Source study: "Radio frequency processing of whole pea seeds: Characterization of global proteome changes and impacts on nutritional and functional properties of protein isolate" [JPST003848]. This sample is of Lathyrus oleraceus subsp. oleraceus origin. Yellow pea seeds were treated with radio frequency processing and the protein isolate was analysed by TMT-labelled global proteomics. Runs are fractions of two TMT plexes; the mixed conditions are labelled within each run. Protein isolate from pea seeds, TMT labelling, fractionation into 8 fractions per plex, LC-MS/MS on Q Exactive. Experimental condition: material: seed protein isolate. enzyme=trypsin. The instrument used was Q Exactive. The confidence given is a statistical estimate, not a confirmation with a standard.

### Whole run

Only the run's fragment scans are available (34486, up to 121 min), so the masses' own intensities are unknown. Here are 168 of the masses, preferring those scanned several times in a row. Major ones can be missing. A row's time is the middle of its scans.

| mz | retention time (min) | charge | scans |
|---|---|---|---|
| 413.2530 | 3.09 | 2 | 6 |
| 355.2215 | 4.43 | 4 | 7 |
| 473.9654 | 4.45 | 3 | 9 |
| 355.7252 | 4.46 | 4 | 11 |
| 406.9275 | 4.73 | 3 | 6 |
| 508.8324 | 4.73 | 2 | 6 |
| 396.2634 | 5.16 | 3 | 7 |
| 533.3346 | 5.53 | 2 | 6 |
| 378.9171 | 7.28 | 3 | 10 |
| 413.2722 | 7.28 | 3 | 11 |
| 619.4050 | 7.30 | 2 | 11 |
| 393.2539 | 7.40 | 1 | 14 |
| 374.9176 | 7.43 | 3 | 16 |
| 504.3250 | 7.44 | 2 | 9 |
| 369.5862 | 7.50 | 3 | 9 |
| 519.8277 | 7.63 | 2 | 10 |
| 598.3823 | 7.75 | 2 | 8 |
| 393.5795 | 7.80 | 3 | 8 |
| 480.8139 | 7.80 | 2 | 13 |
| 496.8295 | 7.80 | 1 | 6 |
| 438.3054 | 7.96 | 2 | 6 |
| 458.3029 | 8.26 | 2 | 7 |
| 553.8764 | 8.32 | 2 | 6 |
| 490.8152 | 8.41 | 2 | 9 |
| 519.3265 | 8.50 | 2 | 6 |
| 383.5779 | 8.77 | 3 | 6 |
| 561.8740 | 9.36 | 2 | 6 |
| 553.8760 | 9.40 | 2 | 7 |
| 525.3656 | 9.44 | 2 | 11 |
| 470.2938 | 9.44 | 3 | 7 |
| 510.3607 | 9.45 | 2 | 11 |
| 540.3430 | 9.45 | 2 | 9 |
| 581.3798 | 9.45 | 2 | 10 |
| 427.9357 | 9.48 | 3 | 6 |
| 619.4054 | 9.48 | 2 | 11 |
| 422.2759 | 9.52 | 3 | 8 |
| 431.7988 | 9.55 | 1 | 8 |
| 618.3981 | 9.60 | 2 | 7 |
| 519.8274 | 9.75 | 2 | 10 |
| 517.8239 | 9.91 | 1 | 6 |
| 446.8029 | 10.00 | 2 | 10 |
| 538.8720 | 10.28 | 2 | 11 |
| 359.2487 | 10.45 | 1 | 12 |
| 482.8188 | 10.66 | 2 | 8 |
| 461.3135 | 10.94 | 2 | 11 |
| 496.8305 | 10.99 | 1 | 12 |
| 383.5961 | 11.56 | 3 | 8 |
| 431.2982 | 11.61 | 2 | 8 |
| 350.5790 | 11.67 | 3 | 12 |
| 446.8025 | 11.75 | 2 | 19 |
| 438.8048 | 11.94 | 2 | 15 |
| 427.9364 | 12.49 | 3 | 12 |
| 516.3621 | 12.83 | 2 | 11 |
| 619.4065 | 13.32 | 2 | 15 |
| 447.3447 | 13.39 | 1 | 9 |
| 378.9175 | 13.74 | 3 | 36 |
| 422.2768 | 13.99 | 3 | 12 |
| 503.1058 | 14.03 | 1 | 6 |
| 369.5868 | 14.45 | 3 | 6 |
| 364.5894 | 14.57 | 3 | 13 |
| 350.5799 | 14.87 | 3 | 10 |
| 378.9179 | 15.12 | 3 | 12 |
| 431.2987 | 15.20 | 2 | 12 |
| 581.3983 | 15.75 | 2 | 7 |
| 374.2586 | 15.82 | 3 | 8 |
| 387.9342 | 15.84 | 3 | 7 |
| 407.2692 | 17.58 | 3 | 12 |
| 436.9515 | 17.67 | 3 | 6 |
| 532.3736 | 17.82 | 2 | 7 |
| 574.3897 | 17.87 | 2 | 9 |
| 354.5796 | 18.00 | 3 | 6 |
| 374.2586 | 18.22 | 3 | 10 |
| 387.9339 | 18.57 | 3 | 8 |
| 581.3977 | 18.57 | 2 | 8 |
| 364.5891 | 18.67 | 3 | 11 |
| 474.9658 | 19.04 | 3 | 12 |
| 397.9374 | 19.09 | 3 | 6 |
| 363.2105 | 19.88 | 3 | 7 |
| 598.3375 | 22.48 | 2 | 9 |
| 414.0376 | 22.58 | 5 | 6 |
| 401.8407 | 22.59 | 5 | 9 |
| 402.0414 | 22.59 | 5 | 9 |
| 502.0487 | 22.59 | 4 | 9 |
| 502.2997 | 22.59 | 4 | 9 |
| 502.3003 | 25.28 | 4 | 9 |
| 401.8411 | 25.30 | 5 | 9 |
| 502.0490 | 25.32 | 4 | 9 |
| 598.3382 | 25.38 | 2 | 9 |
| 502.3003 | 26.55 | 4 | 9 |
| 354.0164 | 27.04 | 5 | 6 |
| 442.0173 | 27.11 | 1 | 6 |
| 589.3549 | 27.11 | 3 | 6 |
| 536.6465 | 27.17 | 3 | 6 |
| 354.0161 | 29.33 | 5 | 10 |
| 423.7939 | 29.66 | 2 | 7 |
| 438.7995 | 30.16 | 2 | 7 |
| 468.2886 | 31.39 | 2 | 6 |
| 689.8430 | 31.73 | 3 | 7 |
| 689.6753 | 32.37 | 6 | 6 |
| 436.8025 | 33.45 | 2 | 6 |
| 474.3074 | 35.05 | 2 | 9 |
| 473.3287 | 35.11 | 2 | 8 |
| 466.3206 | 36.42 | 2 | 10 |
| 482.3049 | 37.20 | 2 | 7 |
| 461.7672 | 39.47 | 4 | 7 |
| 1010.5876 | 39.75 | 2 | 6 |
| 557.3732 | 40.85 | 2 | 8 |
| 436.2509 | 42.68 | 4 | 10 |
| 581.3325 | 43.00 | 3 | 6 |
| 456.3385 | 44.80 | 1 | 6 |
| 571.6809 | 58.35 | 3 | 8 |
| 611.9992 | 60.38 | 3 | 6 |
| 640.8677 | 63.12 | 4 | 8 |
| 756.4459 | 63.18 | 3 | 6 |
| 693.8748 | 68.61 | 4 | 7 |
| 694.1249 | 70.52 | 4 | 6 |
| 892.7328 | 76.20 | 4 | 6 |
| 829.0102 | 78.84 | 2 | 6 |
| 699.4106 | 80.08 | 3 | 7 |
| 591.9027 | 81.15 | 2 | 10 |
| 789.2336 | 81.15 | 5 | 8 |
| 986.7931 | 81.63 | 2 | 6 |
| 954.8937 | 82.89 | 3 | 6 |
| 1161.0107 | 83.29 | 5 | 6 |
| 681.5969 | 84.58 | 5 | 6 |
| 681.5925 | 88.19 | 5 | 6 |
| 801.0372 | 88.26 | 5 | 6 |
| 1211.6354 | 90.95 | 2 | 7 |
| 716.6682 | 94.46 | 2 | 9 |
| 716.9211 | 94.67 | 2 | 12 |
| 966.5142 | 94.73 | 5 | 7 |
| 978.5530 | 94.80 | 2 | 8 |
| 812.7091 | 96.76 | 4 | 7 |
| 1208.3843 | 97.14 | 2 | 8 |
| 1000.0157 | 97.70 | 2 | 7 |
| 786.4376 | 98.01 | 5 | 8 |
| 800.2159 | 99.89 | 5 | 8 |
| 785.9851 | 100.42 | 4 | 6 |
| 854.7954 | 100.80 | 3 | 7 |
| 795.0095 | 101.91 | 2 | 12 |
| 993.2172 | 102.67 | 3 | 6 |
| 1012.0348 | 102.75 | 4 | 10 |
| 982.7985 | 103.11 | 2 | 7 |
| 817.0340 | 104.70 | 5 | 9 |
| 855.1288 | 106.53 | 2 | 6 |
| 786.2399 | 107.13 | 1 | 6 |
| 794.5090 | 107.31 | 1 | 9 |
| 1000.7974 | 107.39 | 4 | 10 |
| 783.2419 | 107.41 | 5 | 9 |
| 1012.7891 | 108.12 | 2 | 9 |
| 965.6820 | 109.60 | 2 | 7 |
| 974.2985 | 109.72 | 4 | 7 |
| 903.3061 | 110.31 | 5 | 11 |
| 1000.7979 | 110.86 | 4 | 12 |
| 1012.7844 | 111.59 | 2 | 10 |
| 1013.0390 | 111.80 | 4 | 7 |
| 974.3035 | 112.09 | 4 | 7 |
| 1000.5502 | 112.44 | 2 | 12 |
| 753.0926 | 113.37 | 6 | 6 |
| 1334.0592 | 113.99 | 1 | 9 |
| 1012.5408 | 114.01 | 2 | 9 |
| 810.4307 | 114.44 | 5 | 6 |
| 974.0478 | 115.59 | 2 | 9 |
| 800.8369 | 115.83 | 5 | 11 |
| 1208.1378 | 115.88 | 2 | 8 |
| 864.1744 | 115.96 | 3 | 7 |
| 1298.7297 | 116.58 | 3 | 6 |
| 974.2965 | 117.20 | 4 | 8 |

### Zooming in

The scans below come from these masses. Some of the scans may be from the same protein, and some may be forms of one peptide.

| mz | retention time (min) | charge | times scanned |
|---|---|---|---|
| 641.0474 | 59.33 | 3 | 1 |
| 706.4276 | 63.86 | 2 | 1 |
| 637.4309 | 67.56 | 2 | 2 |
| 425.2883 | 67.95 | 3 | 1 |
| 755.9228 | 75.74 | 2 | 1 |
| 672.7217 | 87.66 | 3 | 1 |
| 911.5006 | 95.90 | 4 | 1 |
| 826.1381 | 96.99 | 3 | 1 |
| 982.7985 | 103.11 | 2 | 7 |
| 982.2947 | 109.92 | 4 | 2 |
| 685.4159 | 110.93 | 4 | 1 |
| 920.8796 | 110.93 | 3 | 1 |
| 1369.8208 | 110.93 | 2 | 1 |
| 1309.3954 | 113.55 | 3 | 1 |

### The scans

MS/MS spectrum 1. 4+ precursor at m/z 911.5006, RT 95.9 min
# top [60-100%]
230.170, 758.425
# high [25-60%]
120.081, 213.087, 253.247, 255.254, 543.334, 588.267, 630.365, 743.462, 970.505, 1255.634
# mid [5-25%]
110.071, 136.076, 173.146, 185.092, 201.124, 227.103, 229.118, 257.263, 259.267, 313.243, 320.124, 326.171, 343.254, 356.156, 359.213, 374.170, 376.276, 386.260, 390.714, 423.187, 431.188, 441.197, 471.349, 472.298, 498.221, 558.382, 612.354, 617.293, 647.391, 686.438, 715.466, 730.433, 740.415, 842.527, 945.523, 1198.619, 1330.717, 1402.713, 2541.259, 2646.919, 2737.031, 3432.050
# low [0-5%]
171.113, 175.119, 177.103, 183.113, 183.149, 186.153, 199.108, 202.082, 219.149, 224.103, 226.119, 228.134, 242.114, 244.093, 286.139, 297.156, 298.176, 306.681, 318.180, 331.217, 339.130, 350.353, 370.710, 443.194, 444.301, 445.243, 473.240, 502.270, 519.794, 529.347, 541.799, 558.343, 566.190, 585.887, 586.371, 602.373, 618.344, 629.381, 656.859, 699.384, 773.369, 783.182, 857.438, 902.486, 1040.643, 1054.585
Peptide call: no confident match

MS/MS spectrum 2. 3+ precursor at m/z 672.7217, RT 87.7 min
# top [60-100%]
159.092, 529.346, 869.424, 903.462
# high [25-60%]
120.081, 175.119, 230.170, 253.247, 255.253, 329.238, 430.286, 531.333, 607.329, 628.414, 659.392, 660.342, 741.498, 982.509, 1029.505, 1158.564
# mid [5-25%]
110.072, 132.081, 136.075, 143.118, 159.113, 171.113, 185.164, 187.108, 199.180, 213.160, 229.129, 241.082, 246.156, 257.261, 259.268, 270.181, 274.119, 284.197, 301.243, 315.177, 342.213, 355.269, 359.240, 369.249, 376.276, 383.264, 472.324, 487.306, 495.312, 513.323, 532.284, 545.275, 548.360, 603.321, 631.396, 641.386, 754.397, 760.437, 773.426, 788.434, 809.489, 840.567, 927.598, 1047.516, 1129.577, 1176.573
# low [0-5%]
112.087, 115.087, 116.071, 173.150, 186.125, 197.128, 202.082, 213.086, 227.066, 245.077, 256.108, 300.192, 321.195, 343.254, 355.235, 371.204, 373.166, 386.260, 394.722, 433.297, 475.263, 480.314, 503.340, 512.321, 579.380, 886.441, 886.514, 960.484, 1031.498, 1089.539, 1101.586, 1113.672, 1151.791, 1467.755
Peptide call: (tmt)-VTTQEDWSVLVGIIAR (fairly high)
Fragment ions: y1 at 175.12, y2 at 246.16, y3 at 359.24, y4 at 472.32, y5 at 529.35, y6 at 628.41, y7 at 741.50, y8 at 840.57, y9 at 927.60, y10 at 1113.67, b1 at 329.24, b2 at 430.29, b3 at 531.33, b4 at 659.39, b5 at 788.43, b6 at 903.46, b7 at 1089.54, b8 at 1176.57, y2-NH3 at 229.13, y3-NH3 at 342.21, y5-NH3 at 512.32, b3-H2O at 513.32, b4-H2O at 641.39, b6-NH3 at 886.44, b8-H2O at 1158.56, a1 at 301.24, a3 at 503.34, a4 at 631.40, a5 at 760.44, internal GI-CO at 143.12, internal SV-CO at 159.11, internal GI at 171.11, internal VL-CO at 185.16, internal SV at 187.11, internal VL at 213.16, internal ED-H2O at 227.07, internal ED at 245.08, internal WS-H2O at 256.11, internal LVG at 270.18, internal WS at 274.12, internal GII at 284.20, internal SVL at 300.19, internal GIIA at 355.24, internal VLVG at 369.25, internal LVGI at 383.26, imm(R-NH3) at 112.09, imm(W) at 159.09, whole tag at 230.17

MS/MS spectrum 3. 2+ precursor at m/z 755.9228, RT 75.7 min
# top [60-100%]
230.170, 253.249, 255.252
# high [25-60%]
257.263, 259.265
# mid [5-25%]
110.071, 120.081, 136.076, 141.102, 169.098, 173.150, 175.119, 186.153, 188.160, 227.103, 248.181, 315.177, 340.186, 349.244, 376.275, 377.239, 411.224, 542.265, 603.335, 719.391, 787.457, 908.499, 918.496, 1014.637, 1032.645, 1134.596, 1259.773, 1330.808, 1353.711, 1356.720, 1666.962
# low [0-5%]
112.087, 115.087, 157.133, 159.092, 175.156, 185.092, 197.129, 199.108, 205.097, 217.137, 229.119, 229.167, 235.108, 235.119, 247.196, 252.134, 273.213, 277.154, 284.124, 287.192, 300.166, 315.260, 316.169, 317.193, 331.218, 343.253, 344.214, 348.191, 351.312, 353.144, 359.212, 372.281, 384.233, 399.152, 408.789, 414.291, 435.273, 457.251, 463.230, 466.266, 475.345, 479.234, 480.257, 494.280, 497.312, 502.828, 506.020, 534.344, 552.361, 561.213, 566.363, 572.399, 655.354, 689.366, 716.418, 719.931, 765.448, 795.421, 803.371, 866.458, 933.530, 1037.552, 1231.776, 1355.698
Peptide call: (tmt)-FPELAMIYAAR (high)
Fragment ions: y1 at 175.12, y3 at 317.19, y4 at 480.26, y7 at 795.42, y8 at 908.50, y9 at 1037.55, y10 at 1134.60, b1 at 377.24, b3 at 603.34, b4 at 716.42, b5 at 787.46, b6 at 918.50, y3-NH3 at 300.17, y4-NH3 at 463.23, a1 at 349.24, internal LAM at 316.17, internal PEL at 340.19, internal IYA at 348.19, internal PELA at 411.22, internal AMIY at 479.23, internal PELAM at 542.27, internal PELAMI at 655.35, imm(R-NH3) at 112.09, imm(F) at 120.08, imm(Y) at 136.08, whole tag at 230.17

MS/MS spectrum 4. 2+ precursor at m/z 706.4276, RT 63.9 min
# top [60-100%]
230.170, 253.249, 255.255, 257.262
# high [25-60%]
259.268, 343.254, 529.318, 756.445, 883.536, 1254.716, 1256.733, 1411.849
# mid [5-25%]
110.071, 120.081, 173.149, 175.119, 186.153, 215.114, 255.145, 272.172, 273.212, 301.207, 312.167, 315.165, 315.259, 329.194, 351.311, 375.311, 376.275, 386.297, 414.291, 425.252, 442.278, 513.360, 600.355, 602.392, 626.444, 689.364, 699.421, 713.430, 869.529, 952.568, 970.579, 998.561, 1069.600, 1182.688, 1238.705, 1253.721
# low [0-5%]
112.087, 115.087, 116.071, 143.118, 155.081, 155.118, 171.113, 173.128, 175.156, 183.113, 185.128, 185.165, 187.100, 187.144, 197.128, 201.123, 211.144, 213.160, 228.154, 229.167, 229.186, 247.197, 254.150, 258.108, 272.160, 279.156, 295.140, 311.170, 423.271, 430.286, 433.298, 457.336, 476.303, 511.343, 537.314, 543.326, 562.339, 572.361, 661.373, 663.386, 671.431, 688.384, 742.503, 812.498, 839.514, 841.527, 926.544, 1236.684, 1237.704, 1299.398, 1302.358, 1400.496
Peptide call: (tmt)-LADAVGLTLGPR (high)
Fragment ions: y1 at 175.12, y2 at 272.17, y3 at 329.19, y4 at 442.28, y5 at 543.33, y7 at 713.43, y8 at 812.50, y9 at 883.54, y10 at 998.56, y11 at 1069.60, b1 at 343.25, b2 at 414.29, b3 at 529.32, b4 at 600.36, b5 at 699.42, b6 at 756.45, b7 at 869.53, b8 at 970.58, y2-NH3 at 255.15, y3-NH3 at 312.17, y4-NH3 at 425.25, b8-H2O at 952.57, a1 at 315.26, a2 at 386.30, a4 at 572.36, a5 at 671.43, parent at 1411.85, internal GLT-H2O at 254.15, internal ADA at 258.11, internal GLT at 272.16, imm(R-NH3) at 112.09, whole tag at 230.17

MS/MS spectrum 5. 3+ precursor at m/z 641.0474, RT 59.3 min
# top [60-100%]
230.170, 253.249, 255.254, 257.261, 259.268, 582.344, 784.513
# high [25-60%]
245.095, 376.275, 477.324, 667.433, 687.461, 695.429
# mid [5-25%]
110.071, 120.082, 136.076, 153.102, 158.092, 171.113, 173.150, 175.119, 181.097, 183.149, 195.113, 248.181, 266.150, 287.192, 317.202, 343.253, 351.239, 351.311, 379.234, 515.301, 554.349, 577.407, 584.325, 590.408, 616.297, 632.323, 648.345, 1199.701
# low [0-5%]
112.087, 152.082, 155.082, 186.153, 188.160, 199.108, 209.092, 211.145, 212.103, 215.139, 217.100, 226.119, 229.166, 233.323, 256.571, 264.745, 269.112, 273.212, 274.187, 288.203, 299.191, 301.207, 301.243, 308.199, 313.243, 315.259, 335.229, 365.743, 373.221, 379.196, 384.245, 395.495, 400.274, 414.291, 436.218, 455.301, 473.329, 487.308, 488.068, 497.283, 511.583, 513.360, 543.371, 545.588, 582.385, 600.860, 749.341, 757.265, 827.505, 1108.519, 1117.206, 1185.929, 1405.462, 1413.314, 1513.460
Peptide call: (tmt)-SPPAIPM(ox)PTPPLTK(tmt) (high)
Fragment ions: y1 at 376.28, y2 at 477.32, y3 at 590.41, y4 at 687.46, y5 at 784.51, b1 at 317.20, b4 at 582.34, b5 at 695.43, y3-NH3++ at 287.19, y4-H2O++ at 335.23, y5-NH3++ at 384.25, a4 at 554.35, a5 at 667.43, internal PPA at 266.15, internal PPL at 308.20, internal PPAI at 379.23, whole tag at 230.17

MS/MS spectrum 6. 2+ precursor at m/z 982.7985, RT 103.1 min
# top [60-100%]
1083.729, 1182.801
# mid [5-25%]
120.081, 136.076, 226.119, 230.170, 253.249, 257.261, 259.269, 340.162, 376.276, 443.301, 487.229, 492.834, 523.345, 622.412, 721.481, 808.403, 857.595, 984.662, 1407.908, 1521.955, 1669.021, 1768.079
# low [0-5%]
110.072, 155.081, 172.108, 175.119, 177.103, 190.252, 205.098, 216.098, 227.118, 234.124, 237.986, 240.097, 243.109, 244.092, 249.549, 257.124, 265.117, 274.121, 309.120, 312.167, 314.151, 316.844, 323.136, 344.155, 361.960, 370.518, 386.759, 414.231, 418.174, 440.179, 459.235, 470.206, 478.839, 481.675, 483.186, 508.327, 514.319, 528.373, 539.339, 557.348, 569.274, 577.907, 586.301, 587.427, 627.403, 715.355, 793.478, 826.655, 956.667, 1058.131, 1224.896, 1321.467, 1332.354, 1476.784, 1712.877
Peptide call: unidentified

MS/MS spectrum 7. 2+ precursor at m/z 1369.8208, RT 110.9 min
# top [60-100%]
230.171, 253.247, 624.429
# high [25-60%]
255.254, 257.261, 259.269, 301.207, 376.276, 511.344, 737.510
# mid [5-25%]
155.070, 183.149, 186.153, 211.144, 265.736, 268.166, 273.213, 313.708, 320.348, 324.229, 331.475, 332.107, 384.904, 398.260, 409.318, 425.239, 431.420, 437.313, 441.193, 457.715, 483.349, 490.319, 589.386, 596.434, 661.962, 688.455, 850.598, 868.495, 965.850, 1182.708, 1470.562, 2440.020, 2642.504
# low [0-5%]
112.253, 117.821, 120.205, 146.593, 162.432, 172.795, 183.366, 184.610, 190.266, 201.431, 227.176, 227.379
Peptide call: (tmt)-APLLIISEDITGEALATLVVNK(tmt) (fairly high)
Fragment ions: y1 at 376.28, y2 at 490.32, y3 at 589.39, y4 at 688.46, b1 at 301.21, b2 at 398.26, b3 at 511.34, b4 at 624.43, b5 at 737.51, b6 at 850.60, a1 at 273.21, a3 at 483.35, a4 at 596.43, internal PL-CO at 183.15, internal PL at 211.14, internal LL at 227.18, internal PLL at 324.23, internal SED at 332.11, internal PLLI at 437.31, whole tag at 230.17

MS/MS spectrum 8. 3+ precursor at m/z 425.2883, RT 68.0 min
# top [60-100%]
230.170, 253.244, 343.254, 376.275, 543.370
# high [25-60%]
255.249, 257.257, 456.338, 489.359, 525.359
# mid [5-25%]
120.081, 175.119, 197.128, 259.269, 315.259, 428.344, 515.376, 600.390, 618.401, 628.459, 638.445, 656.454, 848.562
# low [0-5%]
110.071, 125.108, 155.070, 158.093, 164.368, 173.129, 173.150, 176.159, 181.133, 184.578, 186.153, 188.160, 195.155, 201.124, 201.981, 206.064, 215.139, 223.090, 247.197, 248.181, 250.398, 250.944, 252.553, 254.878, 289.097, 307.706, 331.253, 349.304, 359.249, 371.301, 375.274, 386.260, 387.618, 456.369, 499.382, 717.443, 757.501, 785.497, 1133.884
Peptide call: (tmt)-LLSLELK(tmt) (high)
Fragment ions: y1 at 376.28, y2 at 489.36, y3 at 618.40, b1 at 343.25, b2 at 456.34, b3 at 543.37, b4 at 656.45, b5 at 785.50, y1-NH3 at 359.25, y3-H2O at 600.39, b3-H2O at 525.36, b4-H2O at 638.45, a1 at 315.26, a2 at 428.34, a3 at 515.38, a4 at 628.46, a5 at 757.50, internal LS-CO at 173.13, internal LS at 201.12, whole tag at 230.17

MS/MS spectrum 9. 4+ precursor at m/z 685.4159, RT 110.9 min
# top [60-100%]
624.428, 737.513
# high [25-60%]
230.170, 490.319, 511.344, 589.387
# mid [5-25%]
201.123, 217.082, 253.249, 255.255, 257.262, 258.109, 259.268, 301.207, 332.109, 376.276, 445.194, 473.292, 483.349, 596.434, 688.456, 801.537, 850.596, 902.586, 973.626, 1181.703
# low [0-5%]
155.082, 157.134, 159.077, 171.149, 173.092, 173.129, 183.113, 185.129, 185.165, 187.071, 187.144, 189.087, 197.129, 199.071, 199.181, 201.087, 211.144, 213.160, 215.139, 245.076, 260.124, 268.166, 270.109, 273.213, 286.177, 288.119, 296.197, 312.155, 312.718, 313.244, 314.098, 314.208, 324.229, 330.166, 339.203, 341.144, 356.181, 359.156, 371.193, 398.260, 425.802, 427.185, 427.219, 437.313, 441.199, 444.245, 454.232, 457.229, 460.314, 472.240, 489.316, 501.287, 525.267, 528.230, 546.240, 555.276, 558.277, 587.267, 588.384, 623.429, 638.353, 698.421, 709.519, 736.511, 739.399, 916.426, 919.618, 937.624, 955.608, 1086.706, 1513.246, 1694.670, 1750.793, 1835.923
Same neutral mass as scan 7, at another charge and at about the same time. The peaks in common include scan 7's b3, b4, b5, b6, y1, y2, y3 and y4.
Peptide call: (tmt)-APLLIISEDITGEALATLVVNK(tmt) (high)
Fragment ions: y1 at 376.28, y2 at 490.32, y3 at 589.39, y4 at 688.46, y5 at 801.54, y6 at 902.59, y7 at 973.63, y8 at 1086.71, b1 at 301.21, b2 at 398.26, b3 at 511.34, b4 at 624.43, b5 at 737.51, b6 at 850.60, b7 at 937.62, b9 at 1181.70, y2-NH3 at 473.29, y7-H2O at 955.61, b7-H2O at 919.62, a1 at 273.21, a3 at 483.35, a4 at 596.43, a5 at 709.52, internal AT-H2O at 155.08, internal AL-CO at 157.13, internal TG at 159.08, internal AT at 173.09, internal IS-CO at 173.13, internal IS-H2O at 183.11, internal AL at 185.13, internal LV-CO at 185.17, internal GE at 187.07, internal IT-CO at 187.14, internal SE-CO at 189.09, internal IT-H2O at 197.13, internal SE-H2O at 199.07, internal EA at 201.09, internal IS at 201.12, internal PL at 211.14, internal LV at 213.16, internal IT at 215.14, internal SE at 217.08, internal ED at 245.08, internal GEA at 258.11, internal LAT-H2O at 268.17, internal TGE-H2O at 270.11, internal LAT at 286.18, internal TGE at 288.12, internal IIS-H2O at 296.20, internal ISE-H2O at 312.16, internal SED-H2O at 314.10, internal IIS at 314.21, internal PLL at 324.23, internal ISE at 330.17, internal SED at 332.11, internal TGEA at 359.16, internal GEAL at 371.19, internal PLLI at 437.31, internal ISED at 445.19, whole tag at 230.17

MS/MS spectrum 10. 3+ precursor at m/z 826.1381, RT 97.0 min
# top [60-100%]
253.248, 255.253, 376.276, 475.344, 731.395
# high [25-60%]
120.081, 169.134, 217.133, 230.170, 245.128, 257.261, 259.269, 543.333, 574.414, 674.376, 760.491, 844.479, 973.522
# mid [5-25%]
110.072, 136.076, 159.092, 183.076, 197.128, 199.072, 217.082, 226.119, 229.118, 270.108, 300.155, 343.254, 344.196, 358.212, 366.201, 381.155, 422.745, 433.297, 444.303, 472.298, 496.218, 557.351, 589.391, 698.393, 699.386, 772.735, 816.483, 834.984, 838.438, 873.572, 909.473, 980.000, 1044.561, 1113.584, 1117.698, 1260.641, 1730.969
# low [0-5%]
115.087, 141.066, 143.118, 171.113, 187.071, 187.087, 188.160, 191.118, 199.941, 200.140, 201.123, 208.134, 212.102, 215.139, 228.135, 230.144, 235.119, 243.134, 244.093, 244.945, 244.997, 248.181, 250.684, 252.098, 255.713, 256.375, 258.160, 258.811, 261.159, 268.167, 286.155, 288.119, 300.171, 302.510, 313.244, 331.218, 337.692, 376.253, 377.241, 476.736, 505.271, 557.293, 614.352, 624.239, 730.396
Peptide call: (tmt)-EIAMGLEASEVPFIWVVK(tmt) (high)
Fragment ions: y1 at 376.28, y2 at 475.34, y3 at 574.41, y4 at 760.49, y5 at 873.57, y7 at 1117.70, b2 at 472.30, b3 at 543.33, b4 at 674.38, b5 at 731.40, b6 at 844.48, b7 at 973.52, b8 at 1044.56, b10 at 1260.64, b9-H2O at 1113.58, a1 at 331.22, a2 at 444.30, a6 at 816.48, internal GL-CO at 143.12, internal VP-CO at 169.13, internal GL at 171.11, internal VP at 197.13, internal SE-H2O at 199.07, internal EV-CO at 201.12, internal LE-CO at 215.14, internal SE at 217.08, internal PF-CO at 217.13, internal EV at 229.12, internal LE at 243.13, internal PF at 245.13, internal WV-CO at 258.16, internal FI at 261.16, internal EAS-H2O at 270.11, internal WV at 286.16, internal EAS at 288.12, internal GLE at 300.16, internal IW at 300.17, internal VPF at 344.20, internal PFI at 358.21, imm(F) at 120.08, imm(W) at 159.09, whole tag at 230.17

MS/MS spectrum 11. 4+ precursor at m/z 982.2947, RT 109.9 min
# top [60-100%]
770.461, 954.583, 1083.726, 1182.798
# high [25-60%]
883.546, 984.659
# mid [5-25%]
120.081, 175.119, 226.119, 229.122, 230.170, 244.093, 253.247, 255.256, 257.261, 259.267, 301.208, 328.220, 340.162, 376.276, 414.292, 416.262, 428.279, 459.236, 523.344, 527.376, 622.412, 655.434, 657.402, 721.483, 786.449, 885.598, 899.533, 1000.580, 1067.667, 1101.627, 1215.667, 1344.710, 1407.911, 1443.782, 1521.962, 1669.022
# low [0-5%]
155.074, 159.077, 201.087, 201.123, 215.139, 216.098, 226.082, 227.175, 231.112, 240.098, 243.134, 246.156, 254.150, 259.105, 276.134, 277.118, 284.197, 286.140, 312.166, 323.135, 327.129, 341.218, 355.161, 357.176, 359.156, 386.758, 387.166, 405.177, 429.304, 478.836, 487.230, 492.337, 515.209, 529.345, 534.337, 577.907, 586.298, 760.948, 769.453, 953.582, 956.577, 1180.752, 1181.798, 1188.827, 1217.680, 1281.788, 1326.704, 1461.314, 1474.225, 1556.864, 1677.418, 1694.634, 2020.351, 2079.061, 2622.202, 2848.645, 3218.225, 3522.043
Peptide call: (tmt)-ALLQDIAILTGAEFQASDLGLLVENTTIEQLGLAR (high)
Fragment ions: y1 at 175.12, y2 at 246.16, y4 at 416.26, y5 at 529.35, y6 at 657.40, y7 at 786.45, y8 at 899.53, y9 at 1000.58, y10 at 1101.63, y11 at 1215.67, y12 at 1344.71, y13 at 1443.78, y14 at 1556.86, b1 at 301.21, b2 at 414.29, b3 at 527.38, b4 at 655.43, b5 at 770.46, b6 at 883.55, b7 at 954.58, b8 at 1067.67, b9 at 1180.75, b10 at 1281.79, y12-H2O at 1326.70, internal TG at 159.08, internal AE at 201.09, internal LT at 215.14, internal NT at 216.10, internal LL at 227.18, internal IE at 243.13, internal QD at 244.09, internal EF-H2O at 259.11, internal FQ at 276.13, internal EF at 277.12, internal LGL at 284.20, internal DLG at 286.14, internal LQD at 357.18, internal TGAE at 359.16, internal EFQ-H2O at 387.17, internal EFQ at 405.18, imm(F) at 120.08, whole tag at 230.17

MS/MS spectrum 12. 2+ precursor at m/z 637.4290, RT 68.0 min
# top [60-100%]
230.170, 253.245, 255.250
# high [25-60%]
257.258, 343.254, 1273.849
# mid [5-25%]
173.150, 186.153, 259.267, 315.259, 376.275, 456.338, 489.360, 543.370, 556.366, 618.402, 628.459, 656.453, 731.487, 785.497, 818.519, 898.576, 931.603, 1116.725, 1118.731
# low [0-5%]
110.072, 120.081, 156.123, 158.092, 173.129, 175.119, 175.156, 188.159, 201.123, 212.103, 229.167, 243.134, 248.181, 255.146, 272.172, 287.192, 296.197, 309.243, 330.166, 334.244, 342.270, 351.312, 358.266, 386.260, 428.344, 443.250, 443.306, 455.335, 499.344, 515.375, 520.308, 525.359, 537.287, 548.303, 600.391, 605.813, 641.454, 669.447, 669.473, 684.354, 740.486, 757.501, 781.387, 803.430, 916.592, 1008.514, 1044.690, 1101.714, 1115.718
Same neutral mass as scan 8, in a different charge state and at about the same time. Recurring here: scan 8's b1, b2, b3, b4, b5, y1, y2 and y3.
Peptide call: (tmt)-LLSLELK(tmt) (high)
Fragment ions: y1 at 376.28, y2 at 489.36, y3 at 618.40, y4 at 731.49, y5 at 818.52, y6 at 931.60, b1 at 343.25, b2 at 456.34, b3 at 543.37, b4 at 656.45, b5 at 785.50, b6 at 898.58, y1-H2O at 358.27, y3-H2O at 600.39, b3-H2O at 525.36, a1 at 315.26, a2 at 428.34, a3 at 515.38, a4 at 628.46, a5 at 757.50, parent at 1273.85, internal SLE at 330.17, internal LSLE at 443.25, whole tag at 230.17

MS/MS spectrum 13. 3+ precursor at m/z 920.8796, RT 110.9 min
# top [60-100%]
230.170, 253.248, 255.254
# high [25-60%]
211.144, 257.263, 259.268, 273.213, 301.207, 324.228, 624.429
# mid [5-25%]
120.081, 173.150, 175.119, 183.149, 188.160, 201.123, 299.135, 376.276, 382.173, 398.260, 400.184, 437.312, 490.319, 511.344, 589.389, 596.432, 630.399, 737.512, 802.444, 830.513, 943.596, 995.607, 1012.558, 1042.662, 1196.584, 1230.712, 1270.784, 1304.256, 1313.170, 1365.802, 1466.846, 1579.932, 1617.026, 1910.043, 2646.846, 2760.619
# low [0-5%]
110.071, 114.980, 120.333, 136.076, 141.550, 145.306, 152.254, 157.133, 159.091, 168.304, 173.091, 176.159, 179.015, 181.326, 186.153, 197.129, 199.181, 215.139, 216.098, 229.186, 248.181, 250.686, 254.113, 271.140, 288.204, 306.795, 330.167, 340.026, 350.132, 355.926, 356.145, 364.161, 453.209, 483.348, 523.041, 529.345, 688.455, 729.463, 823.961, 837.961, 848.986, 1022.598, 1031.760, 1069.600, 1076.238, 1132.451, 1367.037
Against scan 9, this peptide measures about 21.98 Da heavier. Recurring here: scan 9's b2, b3, b4, b5, y1, y2, y3 and y4.
Peptide call: (tmt)-APLLIISEDITGEALATLVVNK(tmt) with a sodium ion in place of a proton (+21.982 Da) (unlocalised) (fairly high)
Fragment ions: y1 at 376.28, y2 at 490.32, y3 at 589.39, y4 at 688.46, y11 at 1365.80, y12 at 1466.85, y13 at 1579.93, y17++ at 1012.56, y21++ at 1230.71, b1 at 301.21, b2 at 398.26, b3 at 511.34, b4 at 624.43, b5 at 737.51, a1 at 273.21, a3 at 483.35, a4 at 596.43, parent at 2760.62, internal PLL at 324.23, internal ISE at 330.17, internal PLLI at 437.31, whole tag at 230.17

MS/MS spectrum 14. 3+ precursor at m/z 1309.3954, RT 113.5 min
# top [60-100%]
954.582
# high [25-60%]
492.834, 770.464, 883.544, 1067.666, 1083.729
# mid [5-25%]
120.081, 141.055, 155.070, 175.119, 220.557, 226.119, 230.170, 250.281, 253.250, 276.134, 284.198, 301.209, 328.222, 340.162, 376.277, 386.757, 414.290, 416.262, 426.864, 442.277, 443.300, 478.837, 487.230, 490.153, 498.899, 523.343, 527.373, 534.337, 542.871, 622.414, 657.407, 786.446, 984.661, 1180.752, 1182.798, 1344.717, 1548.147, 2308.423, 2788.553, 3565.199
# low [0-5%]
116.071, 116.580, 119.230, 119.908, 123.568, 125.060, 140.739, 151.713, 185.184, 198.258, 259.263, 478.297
The same neutral mass as scan 11, at another charge, but 4 min later. Shared peaks include scan 11's b7, b8, b9, y1, y4, y6, y7 and y12.
Peptide call: (tmt)-ALLQDIAILTGAEFQASDLGLLVENTTIEQLGLAR (fairly high)
Fragment ions: y1 at 175.12, y4 at 416.26, y6 at 657.41, y7 at 786.45, y12 at 1344.72, b1 at 301.21, b2 at 414.29, b3 at 527.37, b5 at 770.46, b6 at 883.54, b7 at 954.58, b8 at 1067.67, b9 at 1180.75, internal FQ at 276.13, internal LGL at 284.20, internal ILT at 328.22, imm(F) at 120.08, whole tag at 230.17

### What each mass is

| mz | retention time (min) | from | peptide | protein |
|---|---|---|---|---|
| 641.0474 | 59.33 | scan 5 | (tmt)-SPPAIPM(ox)PTPPLTK(tmt) | Omega-amidase (A0A9D5ADB7) |
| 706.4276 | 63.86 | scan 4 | (tmt)-LADAVGLTLGPR | RuBisCO large subunit-binding protein subunit alpha, chloroplastic (P08926) |
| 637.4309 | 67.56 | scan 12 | (tmt)-LLSLELK(tmt) | Reticulon-like protein (A0A9D5B868) |
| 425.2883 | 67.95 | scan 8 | (tmt)-LLSLELK(tmt) | Reticulon-like protein (A0A9D5B868) |
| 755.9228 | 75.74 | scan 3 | (tmt)-FPELAMIYAAR | Omega-amidase (A0A9D5ADB7) |
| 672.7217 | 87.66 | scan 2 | (tmt)-VTTQEDWSVLVGIIAR | Reticulon-like protein (A0A9D5B868) |
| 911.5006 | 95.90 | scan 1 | unknown | - |
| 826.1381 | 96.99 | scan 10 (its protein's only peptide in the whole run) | (tmt)-EIAMGLEASEVPFIWVVK(tmt) | Glycosyltransferase (A0A9D4ZWD0) (rests on one peptide) |
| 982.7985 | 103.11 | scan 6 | unknown | - |
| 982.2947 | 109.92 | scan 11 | (tmt)-ALLQDIAILTGAEFQASDLGLLVENTTIEQLGLAR | RuBisCO large subunit-binding protein subunit alpha, chloroplastic (P08926) |
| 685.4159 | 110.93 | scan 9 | (tmt)-APLLIISEDITGEALATLVVNK(tmt) | RuBisCO large subunit-binding protein subunit alpha, chloroplastic (P08926) |
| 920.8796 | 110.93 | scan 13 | (tmt)-APLLIISEDITGEALATLVVNK(tmt) and a sodium ion in place of a proton (+21.982 Da), position not fixed by the fragments | RuBisCO large subunit-binding protein subunit alpha, chloroplastic (P08926) |
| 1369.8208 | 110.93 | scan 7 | (tmt)-APLLIISEDITGEALATLVVNK(tmt) | RuBisCO large subunit-binding protein subunit alpha, chloroplastic (P08926) |
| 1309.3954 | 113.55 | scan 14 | (tmt)-ALLQDIAILTGAEFQASDLGLLVENTTIEQLGLAR | RuBisCO large subunit-binding protein subunit alpha, chloroplastic (P08926) |

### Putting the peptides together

- Scans 2, 8 and 12: 2 peptides of Reticulon-like protein (KIW84_024830, A0A9D5B868). These scans cover residues 119-125 and 150-165 of its 240 residues.
- Scans 3 and 5: 2 peptides of Omega-amidase (KIW84_051227, A0A9D5ADB7). These scans cover residues 63-76 and 236-246 of its 358 residues.
- Scans 4, 7, 9, 11, 13 and 14: 3 peptides of RuBisCO large subunit-binding protein subunit alpha, chloroplastic (P08926). These scans cover residues 69-80, 290-311 and 332-366 of its 587 residues.